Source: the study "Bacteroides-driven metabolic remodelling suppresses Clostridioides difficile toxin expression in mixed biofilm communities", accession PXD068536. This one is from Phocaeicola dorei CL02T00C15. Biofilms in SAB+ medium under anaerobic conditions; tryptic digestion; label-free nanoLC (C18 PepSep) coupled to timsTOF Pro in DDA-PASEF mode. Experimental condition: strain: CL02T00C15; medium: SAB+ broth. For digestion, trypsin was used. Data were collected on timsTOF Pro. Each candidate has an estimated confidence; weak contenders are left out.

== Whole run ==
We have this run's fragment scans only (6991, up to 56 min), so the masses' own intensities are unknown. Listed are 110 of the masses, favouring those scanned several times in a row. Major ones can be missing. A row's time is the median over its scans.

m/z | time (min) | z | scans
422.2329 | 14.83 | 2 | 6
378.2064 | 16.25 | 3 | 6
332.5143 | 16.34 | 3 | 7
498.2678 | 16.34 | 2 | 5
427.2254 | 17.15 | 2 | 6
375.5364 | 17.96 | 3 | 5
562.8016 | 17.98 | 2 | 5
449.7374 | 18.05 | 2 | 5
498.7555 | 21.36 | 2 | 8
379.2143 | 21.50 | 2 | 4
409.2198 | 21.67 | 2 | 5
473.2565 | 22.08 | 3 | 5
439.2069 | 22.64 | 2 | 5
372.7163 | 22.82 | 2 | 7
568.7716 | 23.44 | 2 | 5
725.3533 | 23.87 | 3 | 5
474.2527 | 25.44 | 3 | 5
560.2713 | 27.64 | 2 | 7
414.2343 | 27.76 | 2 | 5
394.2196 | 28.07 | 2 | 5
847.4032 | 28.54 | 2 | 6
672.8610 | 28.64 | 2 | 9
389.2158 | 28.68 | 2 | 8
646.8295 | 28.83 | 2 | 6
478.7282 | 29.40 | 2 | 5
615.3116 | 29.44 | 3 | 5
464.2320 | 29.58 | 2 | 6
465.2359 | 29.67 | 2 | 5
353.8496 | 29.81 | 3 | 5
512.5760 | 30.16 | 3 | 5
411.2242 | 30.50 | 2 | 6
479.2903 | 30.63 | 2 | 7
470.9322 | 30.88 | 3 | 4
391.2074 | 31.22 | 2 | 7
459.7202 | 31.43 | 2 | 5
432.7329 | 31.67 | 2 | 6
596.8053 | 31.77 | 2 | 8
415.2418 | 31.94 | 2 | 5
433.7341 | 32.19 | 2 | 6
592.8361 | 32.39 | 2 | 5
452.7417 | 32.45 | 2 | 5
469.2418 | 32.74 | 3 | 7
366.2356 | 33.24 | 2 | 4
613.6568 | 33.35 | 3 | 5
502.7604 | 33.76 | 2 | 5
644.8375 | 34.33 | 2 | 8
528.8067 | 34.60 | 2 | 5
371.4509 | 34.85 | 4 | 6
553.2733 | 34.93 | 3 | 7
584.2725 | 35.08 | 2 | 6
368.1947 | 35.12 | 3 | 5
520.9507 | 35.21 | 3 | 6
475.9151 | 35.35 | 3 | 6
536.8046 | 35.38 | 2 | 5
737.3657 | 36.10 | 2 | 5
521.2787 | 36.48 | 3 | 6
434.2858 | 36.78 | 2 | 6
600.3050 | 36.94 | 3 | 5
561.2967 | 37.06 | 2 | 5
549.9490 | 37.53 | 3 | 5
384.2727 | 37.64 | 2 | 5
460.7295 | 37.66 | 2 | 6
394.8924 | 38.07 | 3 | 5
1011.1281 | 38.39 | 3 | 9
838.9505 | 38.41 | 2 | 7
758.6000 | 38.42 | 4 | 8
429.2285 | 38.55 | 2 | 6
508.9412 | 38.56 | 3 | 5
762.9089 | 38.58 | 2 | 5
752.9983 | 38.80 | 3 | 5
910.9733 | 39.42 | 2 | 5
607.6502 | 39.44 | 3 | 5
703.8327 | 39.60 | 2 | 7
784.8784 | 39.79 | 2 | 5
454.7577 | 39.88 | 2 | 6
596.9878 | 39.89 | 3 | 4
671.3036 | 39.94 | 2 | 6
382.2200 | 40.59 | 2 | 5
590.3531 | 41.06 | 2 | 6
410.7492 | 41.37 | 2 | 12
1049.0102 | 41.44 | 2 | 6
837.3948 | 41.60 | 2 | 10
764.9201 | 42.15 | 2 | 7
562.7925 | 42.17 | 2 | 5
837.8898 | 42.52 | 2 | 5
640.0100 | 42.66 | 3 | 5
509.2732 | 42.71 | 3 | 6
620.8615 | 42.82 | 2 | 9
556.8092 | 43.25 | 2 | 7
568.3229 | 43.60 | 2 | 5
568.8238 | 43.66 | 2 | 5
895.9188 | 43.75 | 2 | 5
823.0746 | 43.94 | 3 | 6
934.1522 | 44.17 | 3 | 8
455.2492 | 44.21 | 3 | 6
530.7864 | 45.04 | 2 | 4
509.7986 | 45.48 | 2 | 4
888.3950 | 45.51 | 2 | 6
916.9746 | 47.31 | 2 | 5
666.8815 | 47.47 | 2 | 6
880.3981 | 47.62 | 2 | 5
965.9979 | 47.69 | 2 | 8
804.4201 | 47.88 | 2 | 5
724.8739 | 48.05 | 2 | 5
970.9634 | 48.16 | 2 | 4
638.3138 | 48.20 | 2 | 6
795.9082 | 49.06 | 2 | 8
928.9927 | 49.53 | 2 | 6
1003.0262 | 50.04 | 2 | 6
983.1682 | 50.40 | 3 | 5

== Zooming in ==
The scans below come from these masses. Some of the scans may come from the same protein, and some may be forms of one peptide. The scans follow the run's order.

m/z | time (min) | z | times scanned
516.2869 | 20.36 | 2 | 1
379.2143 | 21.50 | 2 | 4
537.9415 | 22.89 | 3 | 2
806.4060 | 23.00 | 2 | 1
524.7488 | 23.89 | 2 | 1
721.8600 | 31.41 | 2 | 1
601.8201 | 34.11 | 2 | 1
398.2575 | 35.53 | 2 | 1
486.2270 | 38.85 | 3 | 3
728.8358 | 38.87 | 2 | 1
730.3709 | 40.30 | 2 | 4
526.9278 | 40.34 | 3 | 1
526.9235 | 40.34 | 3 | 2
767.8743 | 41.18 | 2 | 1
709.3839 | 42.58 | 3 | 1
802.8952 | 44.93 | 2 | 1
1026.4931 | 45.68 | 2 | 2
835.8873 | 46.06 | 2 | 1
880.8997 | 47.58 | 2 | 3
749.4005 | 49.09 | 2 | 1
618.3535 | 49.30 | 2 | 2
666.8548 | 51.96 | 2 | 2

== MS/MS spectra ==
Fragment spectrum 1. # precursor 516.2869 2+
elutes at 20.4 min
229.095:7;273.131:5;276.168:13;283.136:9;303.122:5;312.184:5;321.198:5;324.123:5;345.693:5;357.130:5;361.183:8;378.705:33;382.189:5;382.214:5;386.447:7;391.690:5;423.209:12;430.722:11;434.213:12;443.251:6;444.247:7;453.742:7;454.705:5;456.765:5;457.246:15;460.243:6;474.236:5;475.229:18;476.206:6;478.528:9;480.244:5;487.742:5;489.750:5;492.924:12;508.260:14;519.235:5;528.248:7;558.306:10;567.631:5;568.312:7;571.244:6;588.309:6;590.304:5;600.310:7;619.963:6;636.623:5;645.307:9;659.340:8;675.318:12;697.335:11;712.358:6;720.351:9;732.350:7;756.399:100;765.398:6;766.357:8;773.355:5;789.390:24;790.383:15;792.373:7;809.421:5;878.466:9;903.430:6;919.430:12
Sequence: FKPTTPGQR, 0.95
Interpreted peaks:
b2	276.17
y7++	378.71
y4	457.25
y5	558.31
y6	659.34
b7-NH3	712.36
y7	756.40

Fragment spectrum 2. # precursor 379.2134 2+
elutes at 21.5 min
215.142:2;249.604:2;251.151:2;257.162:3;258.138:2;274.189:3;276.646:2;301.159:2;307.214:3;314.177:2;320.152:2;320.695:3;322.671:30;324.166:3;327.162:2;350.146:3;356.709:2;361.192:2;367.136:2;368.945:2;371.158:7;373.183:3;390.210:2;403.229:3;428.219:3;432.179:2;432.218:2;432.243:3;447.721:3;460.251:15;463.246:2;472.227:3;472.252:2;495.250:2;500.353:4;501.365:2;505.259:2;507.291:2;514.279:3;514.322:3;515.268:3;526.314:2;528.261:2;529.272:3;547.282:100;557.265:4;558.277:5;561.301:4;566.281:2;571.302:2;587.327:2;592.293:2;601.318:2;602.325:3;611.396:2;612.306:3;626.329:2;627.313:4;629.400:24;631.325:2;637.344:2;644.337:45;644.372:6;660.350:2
Sequence: LPSGEVR, 0.99
Interpreted peaks:
y2-NH3	257.16
y2	274.19
y6++	322.67
int. PSGE	371.16
y3	403.23
y4	460.25
y5-H2O	529.27
y5	547.28
y6-H2O	626.33
y6-NH3	627.31
y6	644.34

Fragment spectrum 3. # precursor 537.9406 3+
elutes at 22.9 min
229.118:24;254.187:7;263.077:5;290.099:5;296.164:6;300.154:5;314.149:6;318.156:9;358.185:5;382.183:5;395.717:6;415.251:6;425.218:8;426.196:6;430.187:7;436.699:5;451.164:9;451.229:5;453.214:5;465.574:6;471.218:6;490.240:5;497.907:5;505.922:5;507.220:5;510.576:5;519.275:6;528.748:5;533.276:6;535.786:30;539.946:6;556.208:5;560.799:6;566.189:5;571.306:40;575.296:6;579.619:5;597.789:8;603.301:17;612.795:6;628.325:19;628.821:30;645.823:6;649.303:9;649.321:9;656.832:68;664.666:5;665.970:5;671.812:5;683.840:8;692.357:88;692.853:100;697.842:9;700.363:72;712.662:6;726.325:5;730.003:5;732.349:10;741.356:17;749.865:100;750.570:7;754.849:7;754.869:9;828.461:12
Sequence: LDAGNAGNAKPEEVAR, 0.99
Interpreted peaks:
b2	229.12
b3	300.15
b5-H2O	453.21
b5	471.22
y10++	535.79
y11++	571.31
y5	603.30
y12++	628.33
y13++	656.83
b14++	683.84
y14++	692.36
y14++ isotope	692.85
y6	700.36
y15-NH3++	741.36
y15++	749.87
y7	828.46

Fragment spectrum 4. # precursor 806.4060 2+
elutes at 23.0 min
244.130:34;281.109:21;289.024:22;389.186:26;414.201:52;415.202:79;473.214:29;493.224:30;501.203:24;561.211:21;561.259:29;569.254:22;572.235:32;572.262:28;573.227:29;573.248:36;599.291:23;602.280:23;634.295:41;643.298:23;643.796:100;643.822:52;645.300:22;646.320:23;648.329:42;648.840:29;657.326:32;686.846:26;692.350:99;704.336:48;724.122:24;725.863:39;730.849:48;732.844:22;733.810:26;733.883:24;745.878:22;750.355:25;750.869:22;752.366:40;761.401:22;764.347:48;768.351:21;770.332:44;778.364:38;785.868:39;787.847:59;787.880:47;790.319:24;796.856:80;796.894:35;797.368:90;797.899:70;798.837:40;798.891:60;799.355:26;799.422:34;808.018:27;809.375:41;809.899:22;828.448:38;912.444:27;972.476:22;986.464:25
Sequence: LDAGNAGNAKPEEVAR, 0.90
Interpreted peaks:
b12-NH3++	561.26
b13++	634.30
y13-NH3++	648.33
y14++	692.35
p-NH3++	797.90
y7	828.45
b10	912.44

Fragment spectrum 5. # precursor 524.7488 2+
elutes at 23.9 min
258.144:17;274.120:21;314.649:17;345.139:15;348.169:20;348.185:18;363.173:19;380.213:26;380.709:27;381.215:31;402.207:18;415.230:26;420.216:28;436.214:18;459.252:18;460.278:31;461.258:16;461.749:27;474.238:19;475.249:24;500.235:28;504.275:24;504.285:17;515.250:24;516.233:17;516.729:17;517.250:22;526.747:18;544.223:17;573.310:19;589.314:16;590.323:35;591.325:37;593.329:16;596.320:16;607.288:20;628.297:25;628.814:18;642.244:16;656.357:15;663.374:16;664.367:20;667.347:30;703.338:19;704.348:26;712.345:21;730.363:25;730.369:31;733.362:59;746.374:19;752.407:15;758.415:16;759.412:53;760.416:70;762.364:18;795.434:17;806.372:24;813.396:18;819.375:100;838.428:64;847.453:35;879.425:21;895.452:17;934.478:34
Sequence: no peptide assigned

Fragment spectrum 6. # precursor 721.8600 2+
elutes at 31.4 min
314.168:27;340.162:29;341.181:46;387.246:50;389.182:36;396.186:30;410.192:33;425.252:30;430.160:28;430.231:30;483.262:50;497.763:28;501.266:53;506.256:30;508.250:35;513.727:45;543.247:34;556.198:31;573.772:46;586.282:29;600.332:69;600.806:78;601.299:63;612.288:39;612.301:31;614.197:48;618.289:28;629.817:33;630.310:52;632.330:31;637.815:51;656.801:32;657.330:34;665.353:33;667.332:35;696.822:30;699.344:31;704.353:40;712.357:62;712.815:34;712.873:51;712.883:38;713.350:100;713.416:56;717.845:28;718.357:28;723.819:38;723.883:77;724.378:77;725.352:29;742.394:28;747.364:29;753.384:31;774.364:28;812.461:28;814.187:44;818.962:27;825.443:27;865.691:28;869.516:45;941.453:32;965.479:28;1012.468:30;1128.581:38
Sequence: NAEDGSGVIVDPAAK, 0.90
Interpreted peaks:
b4	430.16
y5-H2O	483.26
y5	501.27
b6-H2O	556.20
y6	600.33
b7-NH3	614.20
p-NH3++	713.35
y7	713.42
y9	869.52
y12	1128.58

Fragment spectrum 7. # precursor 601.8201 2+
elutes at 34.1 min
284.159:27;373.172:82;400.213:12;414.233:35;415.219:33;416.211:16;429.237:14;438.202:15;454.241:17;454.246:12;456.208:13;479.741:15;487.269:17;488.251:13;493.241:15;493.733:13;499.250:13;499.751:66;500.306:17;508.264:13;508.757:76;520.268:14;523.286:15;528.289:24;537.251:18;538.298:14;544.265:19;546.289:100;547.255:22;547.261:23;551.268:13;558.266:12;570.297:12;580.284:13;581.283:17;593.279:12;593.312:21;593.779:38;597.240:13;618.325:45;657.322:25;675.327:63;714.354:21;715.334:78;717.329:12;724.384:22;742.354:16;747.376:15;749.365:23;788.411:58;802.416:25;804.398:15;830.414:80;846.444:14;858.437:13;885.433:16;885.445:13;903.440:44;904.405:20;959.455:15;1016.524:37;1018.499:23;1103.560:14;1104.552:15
Sequence: VSLDIEPQSSK, 0.99
Interpreted peaks:
b4	415.22
int. SLDI	429.24
y9++	508.76
y5	546.29
p-NH3++	593.31
y6-H2O	657.32
y6	675.33
y7	788.41
y8-H2O	885.43
y8	903.44
y9	1016.52
y10	1103.56

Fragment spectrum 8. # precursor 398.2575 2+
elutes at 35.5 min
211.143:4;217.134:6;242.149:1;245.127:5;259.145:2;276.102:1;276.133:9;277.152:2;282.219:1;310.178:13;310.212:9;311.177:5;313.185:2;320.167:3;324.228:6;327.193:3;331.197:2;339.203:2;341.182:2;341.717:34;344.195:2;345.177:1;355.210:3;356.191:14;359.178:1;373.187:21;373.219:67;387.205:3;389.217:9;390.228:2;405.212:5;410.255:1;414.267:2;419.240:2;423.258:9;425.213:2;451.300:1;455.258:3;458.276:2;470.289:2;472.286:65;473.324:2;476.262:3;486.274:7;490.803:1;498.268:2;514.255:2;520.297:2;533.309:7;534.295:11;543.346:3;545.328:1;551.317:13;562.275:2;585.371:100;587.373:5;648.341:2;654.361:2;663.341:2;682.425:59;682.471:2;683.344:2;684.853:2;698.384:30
Sequence: LPLVPTR, 0.98
Interpreted peaks:
b2	211.14
int. PLV	310.21
b3	324.23
y6++	341.72
y3-H2O	355.21
y3-NH3	356.19
y3	373.22
y4-NH3	455.26
y4	472.29
y5	585.37
y6	682.43

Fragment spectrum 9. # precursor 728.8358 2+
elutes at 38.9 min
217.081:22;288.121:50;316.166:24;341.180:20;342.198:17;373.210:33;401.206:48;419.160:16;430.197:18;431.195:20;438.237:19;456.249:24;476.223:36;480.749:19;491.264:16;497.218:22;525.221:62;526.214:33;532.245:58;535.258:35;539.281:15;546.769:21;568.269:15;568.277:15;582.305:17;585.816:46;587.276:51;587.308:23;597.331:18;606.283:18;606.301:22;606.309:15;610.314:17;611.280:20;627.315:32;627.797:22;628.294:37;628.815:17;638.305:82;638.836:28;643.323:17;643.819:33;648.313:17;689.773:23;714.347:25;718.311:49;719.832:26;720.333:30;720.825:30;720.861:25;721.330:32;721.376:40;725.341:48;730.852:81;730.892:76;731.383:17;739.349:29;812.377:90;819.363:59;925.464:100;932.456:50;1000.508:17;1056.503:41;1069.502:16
Sequence: SGGWHLTMPEDAR, 0.99
Interpreted peaks:
b5	525.22
y9++	535.26
y5	587.28
y10++	628.29
b6	638.31
y6	718.31
p-H2O++	719.83
p-NH3++	720.33
b7-H2O	721.33
b7	739.35
y7	819.36
y8	932.46
y9	1069.50
Probably mixed in: TDALMLSGETAYGK (2+), giving b2 217.08, b5 532.25, y5 539.28, y7 725.34, y8 812.38, y9 925.46, y10 1056.50

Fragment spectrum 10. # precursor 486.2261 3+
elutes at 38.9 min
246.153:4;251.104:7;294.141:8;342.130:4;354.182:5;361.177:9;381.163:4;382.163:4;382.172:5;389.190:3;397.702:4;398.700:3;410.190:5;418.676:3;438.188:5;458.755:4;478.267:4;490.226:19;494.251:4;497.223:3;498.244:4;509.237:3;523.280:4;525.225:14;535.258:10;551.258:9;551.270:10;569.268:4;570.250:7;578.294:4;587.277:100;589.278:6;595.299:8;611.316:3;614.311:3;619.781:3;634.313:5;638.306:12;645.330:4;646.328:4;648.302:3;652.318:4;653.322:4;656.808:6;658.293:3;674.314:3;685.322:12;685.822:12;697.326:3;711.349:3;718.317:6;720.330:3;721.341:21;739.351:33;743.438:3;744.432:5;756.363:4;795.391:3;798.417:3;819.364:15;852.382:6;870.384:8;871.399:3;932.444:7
Same neutral mass as scan 9, at another charge and at about the same time. Shared peaks include that scan's b5, b6, b7, y5, y6, y7, y8 and y9++.
Sequence: SGGWHLTMPEDAR, 0.99
Interpreted peaks:
y2	246.15
y5++	294.14
int. PED	342.13
y3	361.18
int. GWH	381.16
y7++	410.19
int. GGWH	438.19
y4	490.23
int. GWHL	494.25
a5	497.22
b5	525.23
y9++	535.26
y5-H2O	569.27
y5-NH3	570.25
y5	587.28
y10-NH3++	619.78
b6	638.31
y11-NH3++	648.30
y11++	656.81
y12++	685.32
y12++ isotope	685.82
y6	718.32
b7-H2O	721.34
b7	739.35
y7	819.36
b8-H2O	852.38
b8	870.38
y8	932.44

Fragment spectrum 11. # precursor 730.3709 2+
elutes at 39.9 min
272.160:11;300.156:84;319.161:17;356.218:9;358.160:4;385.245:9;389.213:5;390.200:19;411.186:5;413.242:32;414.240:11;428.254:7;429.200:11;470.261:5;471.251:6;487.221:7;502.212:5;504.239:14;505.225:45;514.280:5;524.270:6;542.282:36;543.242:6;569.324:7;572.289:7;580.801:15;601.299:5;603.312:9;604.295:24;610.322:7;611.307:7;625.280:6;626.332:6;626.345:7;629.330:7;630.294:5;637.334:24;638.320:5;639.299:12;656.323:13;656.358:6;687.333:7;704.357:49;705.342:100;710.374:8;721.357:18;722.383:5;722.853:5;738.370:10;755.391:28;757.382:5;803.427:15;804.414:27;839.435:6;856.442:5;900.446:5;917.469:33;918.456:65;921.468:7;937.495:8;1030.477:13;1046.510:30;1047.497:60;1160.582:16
Sequence: unassigned
Part of the spectrum fits: DALLENVTVDANGK (2+), giving b3 300.16, y4 389.21, b4 413.24, y5 504.24, b5 542.28, y6 603.31, b6 656.32, y7 704.36, b7 755.39, y8 803.43, b8 856.44, y9 917.47, y10 1046.51

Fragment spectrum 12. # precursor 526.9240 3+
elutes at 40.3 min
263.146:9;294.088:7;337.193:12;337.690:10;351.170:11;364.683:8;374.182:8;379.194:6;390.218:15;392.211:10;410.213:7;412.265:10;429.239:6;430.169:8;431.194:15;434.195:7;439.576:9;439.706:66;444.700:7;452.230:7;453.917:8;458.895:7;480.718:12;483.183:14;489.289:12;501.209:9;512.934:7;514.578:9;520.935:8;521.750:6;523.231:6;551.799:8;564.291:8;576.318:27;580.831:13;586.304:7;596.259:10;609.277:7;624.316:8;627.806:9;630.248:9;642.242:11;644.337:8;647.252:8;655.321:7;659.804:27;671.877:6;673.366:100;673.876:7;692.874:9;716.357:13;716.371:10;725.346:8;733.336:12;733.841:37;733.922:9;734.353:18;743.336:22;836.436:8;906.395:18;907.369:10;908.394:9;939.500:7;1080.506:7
Sequence: LFTHDEYPSVWGK, 0.99
Interpreted peaks:
y6++	337.19
y3	390.22
y7-NH3++	410.21
b7-H2O++	444.70
int. THDE	483.18
y4	489.29
int. FTHD	501.21
y5	576.32
y10++	609.28
y11++	659.80
y6	673.37
y12++	733.34
b6	743.34
y7	836.44
b7	906.40
y9	1080.51

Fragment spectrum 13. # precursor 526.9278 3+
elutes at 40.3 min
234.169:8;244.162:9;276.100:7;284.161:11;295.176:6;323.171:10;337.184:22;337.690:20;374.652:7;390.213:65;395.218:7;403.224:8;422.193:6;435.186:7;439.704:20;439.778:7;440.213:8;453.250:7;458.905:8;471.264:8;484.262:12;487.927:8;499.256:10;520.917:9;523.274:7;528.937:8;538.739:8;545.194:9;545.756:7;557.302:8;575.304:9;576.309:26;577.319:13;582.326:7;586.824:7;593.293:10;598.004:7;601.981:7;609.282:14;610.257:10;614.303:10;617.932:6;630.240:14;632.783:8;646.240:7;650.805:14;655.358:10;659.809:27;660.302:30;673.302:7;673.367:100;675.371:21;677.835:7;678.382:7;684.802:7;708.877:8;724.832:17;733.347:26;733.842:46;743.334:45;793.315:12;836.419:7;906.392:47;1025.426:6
The same precursor as scan 12 and at about the same time. Recurring here: scan 12's y3, y5, y6, y6++, y7, y10++, y11++ and y12++.
Sequence: LFTHDEYPSVWGK, 0.99
Interpreted peaks:
int. PSV	284.16
y6++	337.18
y3	390.21
b4	499.26
p-H2O+++	520.92
int. HDEY	545.19
b9++	545.76
y5	576.31
y10++	609.28
b5	614.30
y11-H2O++	650.81
y6-H2O	655.36
y11++	659.81
y6	673.37
y12-NH3++	724.83
y12++	733.35
b6	743.33
y7	836.42
b7	906.39

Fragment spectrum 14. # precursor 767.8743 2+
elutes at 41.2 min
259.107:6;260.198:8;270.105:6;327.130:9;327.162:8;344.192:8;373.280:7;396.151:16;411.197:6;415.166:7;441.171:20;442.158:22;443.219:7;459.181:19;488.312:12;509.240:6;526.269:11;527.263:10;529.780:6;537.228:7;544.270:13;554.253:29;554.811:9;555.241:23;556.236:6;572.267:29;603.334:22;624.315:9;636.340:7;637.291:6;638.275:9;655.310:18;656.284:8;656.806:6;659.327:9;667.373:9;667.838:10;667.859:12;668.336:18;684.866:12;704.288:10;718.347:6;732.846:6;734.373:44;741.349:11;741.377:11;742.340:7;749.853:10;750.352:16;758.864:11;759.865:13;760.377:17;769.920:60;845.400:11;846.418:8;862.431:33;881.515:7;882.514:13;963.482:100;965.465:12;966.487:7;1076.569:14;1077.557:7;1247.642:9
Sequence: EASGNITQMDDIIK, 0.99
Interpreted peaks:
y2	260.20
b3-H2O	270.11
b4-H2O	327.13
y3	373.28
b5-H2O	441.17
b5-NH3	442.16
b5	459.18
y4	488.31
y9-H2O++	529.78
a6	544.27
b6-H2O	554.25
b6-NH3	555.24
b6	572.27
y5	603.33
y11++	624.32
b7-H2O	655.31
b7-NH3	656.28
y12-NH3++	659.33
y12++	667.84
y6	734.37
p-H2O++	758.86
y7-NH3	845.40
y7	862.43
y8	963.48
y9	1076.57
y11	1247.64

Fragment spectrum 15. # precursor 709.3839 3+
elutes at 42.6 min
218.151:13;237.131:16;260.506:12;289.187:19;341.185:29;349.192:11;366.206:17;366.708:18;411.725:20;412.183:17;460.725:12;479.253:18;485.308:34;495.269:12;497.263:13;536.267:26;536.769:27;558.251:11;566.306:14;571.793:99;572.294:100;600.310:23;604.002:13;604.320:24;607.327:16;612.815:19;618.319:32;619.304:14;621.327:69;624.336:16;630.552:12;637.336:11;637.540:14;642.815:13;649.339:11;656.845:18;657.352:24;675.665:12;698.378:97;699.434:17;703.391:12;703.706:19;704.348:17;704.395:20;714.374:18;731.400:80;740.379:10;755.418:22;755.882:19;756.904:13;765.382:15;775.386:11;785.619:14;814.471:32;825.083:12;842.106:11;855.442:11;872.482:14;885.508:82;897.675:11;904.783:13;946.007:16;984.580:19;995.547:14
Sequence: HVFPHLPENAVADTLPVAAK, 0.99
Interpreted peaks:
y2	218.15
b2	237.13
y3	289.19
b6++	366.21
int. PENA	412.18
b8++	479.25
y5	485.31
int. FPHL	495.27
b9++	536.27
b9++ isotope	536.77
b10++	571.79
b10++ isotope	572.29
b5-H2O	600.31
b11-NH3++	612.82
b5	618.32
b11++	621.33
b12++	656.85
b12++ isotope	657.35
y14++	698.38
y7	699.43
p-H2O+++	703.39
p-NH3+++	703.71
b6	731.40
b14-H2O++	755.88
y8	814.47
y9	885.51
b18-H2O++	946.01
y10	984.58

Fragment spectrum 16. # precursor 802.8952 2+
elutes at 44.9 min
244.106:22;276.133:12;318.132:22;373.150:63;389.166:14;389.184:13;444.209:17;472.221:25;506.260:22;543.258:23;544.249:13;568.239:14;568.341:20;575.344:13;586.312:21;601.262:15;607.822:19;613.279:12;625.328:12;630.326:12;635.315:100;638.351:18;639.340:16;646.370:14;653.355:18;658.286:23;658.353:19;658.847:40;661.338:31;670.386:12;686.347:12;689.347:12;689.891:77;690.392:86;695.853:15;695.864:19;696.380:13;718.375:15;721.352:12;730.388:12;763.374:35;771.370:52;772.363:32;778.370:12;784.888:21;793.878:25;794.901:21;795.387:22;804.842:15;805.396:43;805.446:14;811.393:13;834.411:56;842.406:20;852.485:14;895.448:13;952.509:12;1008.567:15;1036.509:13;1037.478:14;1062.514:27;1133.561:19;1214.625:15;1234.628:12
Sequence: GWEVADIAQPEYAR, 0.99
Interpreted peaks:
b2	244.11
b3	373.15
b4	472.22
b5	543.26
y5	635.32
b6	658.29
y6	763.37
b7	771.37
p-H2O++	793.88
y7	834.41
b8	842.41
y9	1062.51
y10	1133.56
y11-H2O	1214.63

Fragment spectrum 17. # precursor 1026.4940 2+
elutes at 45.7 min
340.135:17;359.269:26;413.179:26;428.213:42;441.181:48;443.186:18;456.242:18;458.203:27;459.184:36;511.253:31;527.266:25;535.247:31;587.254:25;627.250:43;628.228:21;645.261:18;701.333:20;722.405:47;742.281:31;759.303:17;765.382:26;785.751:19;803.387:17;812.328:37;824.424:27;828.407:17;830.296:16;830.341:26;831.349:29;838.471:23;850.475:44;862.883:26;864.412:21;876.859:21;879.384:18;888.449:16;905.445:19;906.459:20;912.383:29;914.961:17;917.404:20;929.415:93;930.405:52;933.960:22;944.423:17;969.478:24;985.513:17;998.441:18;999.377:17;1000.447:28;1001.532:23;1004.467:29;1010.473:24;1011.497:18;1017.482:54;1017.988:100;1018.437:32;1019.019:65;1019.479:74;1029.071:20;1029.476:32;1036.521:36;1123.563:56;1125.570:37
Sequence: ENNTWNAVSGEQSFELVK, 0.99
Interpreted peaks:
y3	359.27
b4	459.18
b5-H2O	627.25
b5-NH3	628.23
b5	645.26
y6	722.41
b6-NH3	742.28
b6	759.30
b7-H2O	812.33
b7	830.34
y7	850.48
b8-NH3	912.38
b8	929.42
b9-H2O	998.44
p-H2O++	1017.48
p-NH3++	1017.99
y9	1036.52
y10	1123.56

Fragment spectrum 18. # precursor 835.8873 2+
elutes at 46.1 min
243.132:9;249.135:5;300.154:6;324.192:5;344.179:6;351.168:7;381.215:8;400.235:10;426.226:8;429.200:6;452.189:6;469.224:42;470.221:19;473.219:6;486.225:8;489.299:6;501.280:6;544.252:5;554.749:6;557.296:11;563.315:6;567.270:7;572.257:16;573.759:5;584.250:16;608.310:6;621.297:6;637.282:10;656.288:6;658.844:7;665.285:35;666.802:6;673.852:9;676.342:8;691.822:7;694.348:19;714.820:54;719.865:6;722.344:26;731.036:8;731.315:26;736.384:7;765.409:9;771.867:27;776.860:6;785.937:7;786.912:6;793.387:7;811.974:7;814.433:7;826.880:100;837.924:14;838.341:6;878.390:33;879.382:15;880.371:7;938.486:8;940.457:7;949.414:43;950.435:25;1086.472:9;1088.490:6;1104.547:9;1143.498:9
Sequence: ELVGEGHAFFDYMR, 0.99
Interpreted peaks:
b2	243.13
b3-H2O	324.19
b4-H2O	381.22
y3-NH3	452.19
y3	469.22
b6-H2O	567.27
y9++	572.26
y4	584.25
y11-H2O++	656.29
y11++	665.29
a7	694.35
y12++	714.82
b7	722.34
y5	731.32
b8	793.39
p-H2O++	826.88
y6	878.39
b9	940.46
y7	949.41
y8	1086.47
y9	1143.50

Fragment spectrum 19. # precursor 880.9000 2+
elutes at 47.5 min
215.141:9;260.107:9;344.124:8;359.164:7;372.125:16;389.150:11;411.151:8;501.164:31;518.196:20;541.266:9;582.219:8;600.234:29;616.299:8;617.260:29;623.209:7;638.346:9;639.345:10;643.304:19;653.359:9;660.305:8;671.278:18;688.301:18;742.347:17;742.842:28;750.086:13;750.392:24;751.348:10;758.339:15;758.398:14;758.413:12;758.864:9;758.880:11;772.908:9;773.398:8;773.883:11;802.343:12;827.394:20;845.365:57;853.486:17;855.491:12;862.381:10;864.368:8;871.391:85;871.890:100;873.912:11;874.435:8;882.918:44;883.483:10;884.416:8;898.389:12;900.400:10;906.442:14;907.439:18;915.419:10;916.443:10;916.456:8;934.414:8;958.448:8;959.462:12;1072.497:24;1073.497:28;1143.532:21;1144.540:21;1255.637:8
Sequence: QMEEVANISDYFADK isolated at M+1, 0.90
Interpreted peaks:
b2	260.11
b3-NH3	372.13
b3	389.15
b4-NH3	501.16
b4	518.20
b5-NH3	600.23
b5	617.26
y5	643.30
a6	660.31
b6-NH3	671.28
b6	688.30
y13-NH3++	742.35
y13-NH3++ isotope	742.84
y6	758.34
b7	802.34
y7	845.37
p-H2O++	871.39
p-NH3++	871.89
b8-NH3	898.39
b8	915.42
y8	958.45
y9	1072.50
y9 isotope	1073.50
y10	1143.53
y10 isotope	1144.54

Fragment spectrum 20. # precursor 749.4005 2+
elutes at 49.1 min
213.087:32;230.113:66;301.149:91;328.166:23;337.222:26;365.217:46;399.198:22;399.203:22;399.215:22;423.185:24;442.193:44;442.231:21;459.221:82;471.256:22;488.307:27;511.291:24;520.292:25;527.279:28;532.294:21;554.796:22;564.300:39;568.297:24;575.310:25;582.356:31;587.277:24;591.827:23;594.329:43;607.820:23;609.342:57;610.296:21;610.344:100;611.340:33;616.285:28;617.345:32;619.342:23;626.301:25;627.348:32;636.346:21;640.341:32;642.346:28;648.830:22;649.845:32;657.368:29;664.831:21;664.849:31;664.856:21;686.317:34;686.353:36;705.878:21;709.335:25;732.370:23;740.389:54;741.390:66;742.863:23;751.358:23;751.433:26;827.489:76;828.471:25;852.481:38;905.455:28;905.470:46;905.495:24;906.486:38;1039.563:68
Sequence: SLGNSPDPLELIDK, 0.90
Interpreted peaks:
b5-NH3	442.19
b5	459.22
y4	488.31
y9++	520.29
y10-H2O++	554.80
y5	617.35
y13++	705.88
p-H2O++	740.39
y7	827.49
y9	1039.56

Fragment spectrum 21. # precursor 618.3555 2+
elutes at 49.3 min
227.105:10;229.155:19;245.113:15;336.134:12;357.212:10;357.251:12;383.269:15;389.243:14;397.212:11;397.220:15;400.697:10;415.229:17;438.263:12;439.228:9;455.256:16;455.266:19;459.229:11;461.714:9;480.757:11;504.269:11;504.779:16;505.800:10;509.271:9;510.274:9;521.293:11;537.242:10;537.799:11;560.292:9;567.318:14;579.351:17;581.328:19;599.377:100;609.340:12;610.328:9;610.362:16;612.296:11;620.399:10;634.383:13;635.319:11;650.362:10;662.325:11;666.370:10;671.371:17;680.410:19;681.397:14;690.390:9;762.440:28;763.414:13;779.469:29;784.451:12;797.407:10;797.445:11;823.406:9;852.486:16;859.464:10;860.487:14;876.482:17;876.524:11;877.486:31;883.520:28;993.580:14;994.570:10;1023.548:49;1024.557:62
Sequence: LVFNYPILEK, 0.99
Interpreted peaks:
y3	389.24
y5	599.38
y6	762.44
y7-NH3	859.46
y7	876.48
y8	1023.55
y8 isotope	1024.56

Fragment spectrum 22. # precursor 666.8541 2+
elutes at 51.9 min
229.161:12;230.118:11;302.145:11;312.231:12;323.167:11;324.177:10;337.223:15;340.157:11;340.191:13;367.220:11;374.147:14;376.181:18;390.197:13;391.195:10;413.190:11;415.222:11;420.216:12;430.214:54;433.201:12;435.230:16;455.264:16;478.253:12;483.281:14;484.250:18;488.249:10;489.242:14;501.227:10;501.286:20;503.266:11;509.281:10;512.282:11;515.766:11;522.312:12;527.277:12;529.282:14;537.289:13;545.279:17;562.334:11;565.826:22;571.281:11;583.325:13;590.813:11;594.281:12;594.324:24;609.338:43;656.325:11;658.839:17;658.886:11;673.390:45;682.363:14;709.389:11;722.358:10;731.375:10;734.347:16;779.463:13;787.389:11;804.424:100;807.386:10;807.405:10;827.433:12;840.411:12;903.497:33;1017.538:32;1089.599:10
Sequence: AMLNVMGLIENK, 0.99
Interpreted peaks:
y3	390.20
b4-NH3	413.19
b4	430.21
a5	501.29
y9++	509.28
b5	529.28
y10++	565.83
y6	673.39
y7-NH3	787.39
y7	804.42
y8	903.50
y9	1017.54

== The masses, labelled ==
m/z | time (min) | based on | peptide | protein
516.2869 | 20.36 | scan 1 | FKPTTPGQR | rplB
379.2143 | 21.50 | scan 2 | LPSGEVR | rplB
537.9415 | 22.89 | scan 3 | LDAGNAGNAKPEEVAR | Membrane protein (A0A076IKJ9)
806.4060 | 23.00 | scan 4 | LDAGNAGNAKPEEVAR | Membrane protein (A0A076IKJ9)
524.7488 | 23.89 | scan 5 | unknown | -
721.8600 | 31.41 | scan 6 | NAEDGSGVIVDPAAK | proS
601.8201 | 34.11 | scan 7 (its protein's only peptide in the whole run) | VSLDIEPQSSK | beta-galactosidase (A0AAE4LV53) (rests on one peptide)
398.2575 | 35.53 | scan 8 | LPLVPTR | dapA
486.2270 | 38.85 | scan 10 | SGGWHLTMPEDAR | Membrane protein (A0A076IKJ9)
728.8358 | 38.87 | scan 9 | SGGWHLTMPEDAR | Membrane protein (A0A076IKJ9)
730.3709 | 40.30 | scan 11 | unknown | -
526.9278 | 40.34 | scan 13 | LFTHDEYPSVWGK | Membrane protein (A0A076IKJ9)
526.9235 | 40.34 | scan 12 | LFTHDEYPSVWGK | Membrane protein (A0A076IKJ9)
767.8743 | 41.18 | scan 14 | EASGNITQMDDIIK | dapA
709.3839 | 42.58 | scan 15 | HVFPHLPENAVADTLPVAAK | Membrane protein (A0A076IKJ9)
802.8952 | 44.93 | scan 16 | GWEVADIAQPEYAR | valS
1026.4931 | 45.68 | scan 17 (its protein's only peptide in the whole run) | ENNTWNAVSGEQSFELVK | DUF3332 domain-containing protein (A0AAX2R0T3) (rests on one peptide)
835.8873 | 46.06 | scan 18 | ELVGEGHAFFDYMR | Membrane protein (A0A076IKJ9)
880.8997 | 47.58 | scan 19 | QMEEVANISDYFADK isolated at M+1 | Uncharacterized protein (A0A076J3A5)
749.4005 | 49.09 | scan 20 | SLGNSPDPLELIDK | valS
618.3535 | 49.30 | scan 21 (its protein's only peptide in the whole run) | LVFNYPILEK | Response regulator (A0AA37KLE2) (rests on one peptide)
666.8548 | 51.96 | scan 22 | AMLNVMGLIENK | dapA

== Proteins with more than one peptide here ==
- Scans 1 and 2: 2 peptides of Large ribosomal subunit protein uL2 (rplB, A0A5C6KWW5). These scans cover residues 6-14 and 176-182 of its 273 residues.
- Scans 3, 4, 9, 10, 12, 13, 15 and 18: 5 peptides of Membrane protein (CE91St7_30020, A0A076IKJ9). These scans cover residues 125-140, 258-270, 329-348, 437-450 and 458-470 of its 499 residues.
- Scans 8, 14 and 22: 3 peptides of 4-hydroxy-tetrahydrodipicolinate synthase (dapA, A0AAE4RZI4). These scans cover residues 167-180, 259-270 and 273-279 of its 297 residues.
- Scans 16 and 20: 2 peptides of Valine--tRNA ligase (valS, A0A5C6LHJ0). These scans cover residues 538-551 and 597-610 of its 875 residues.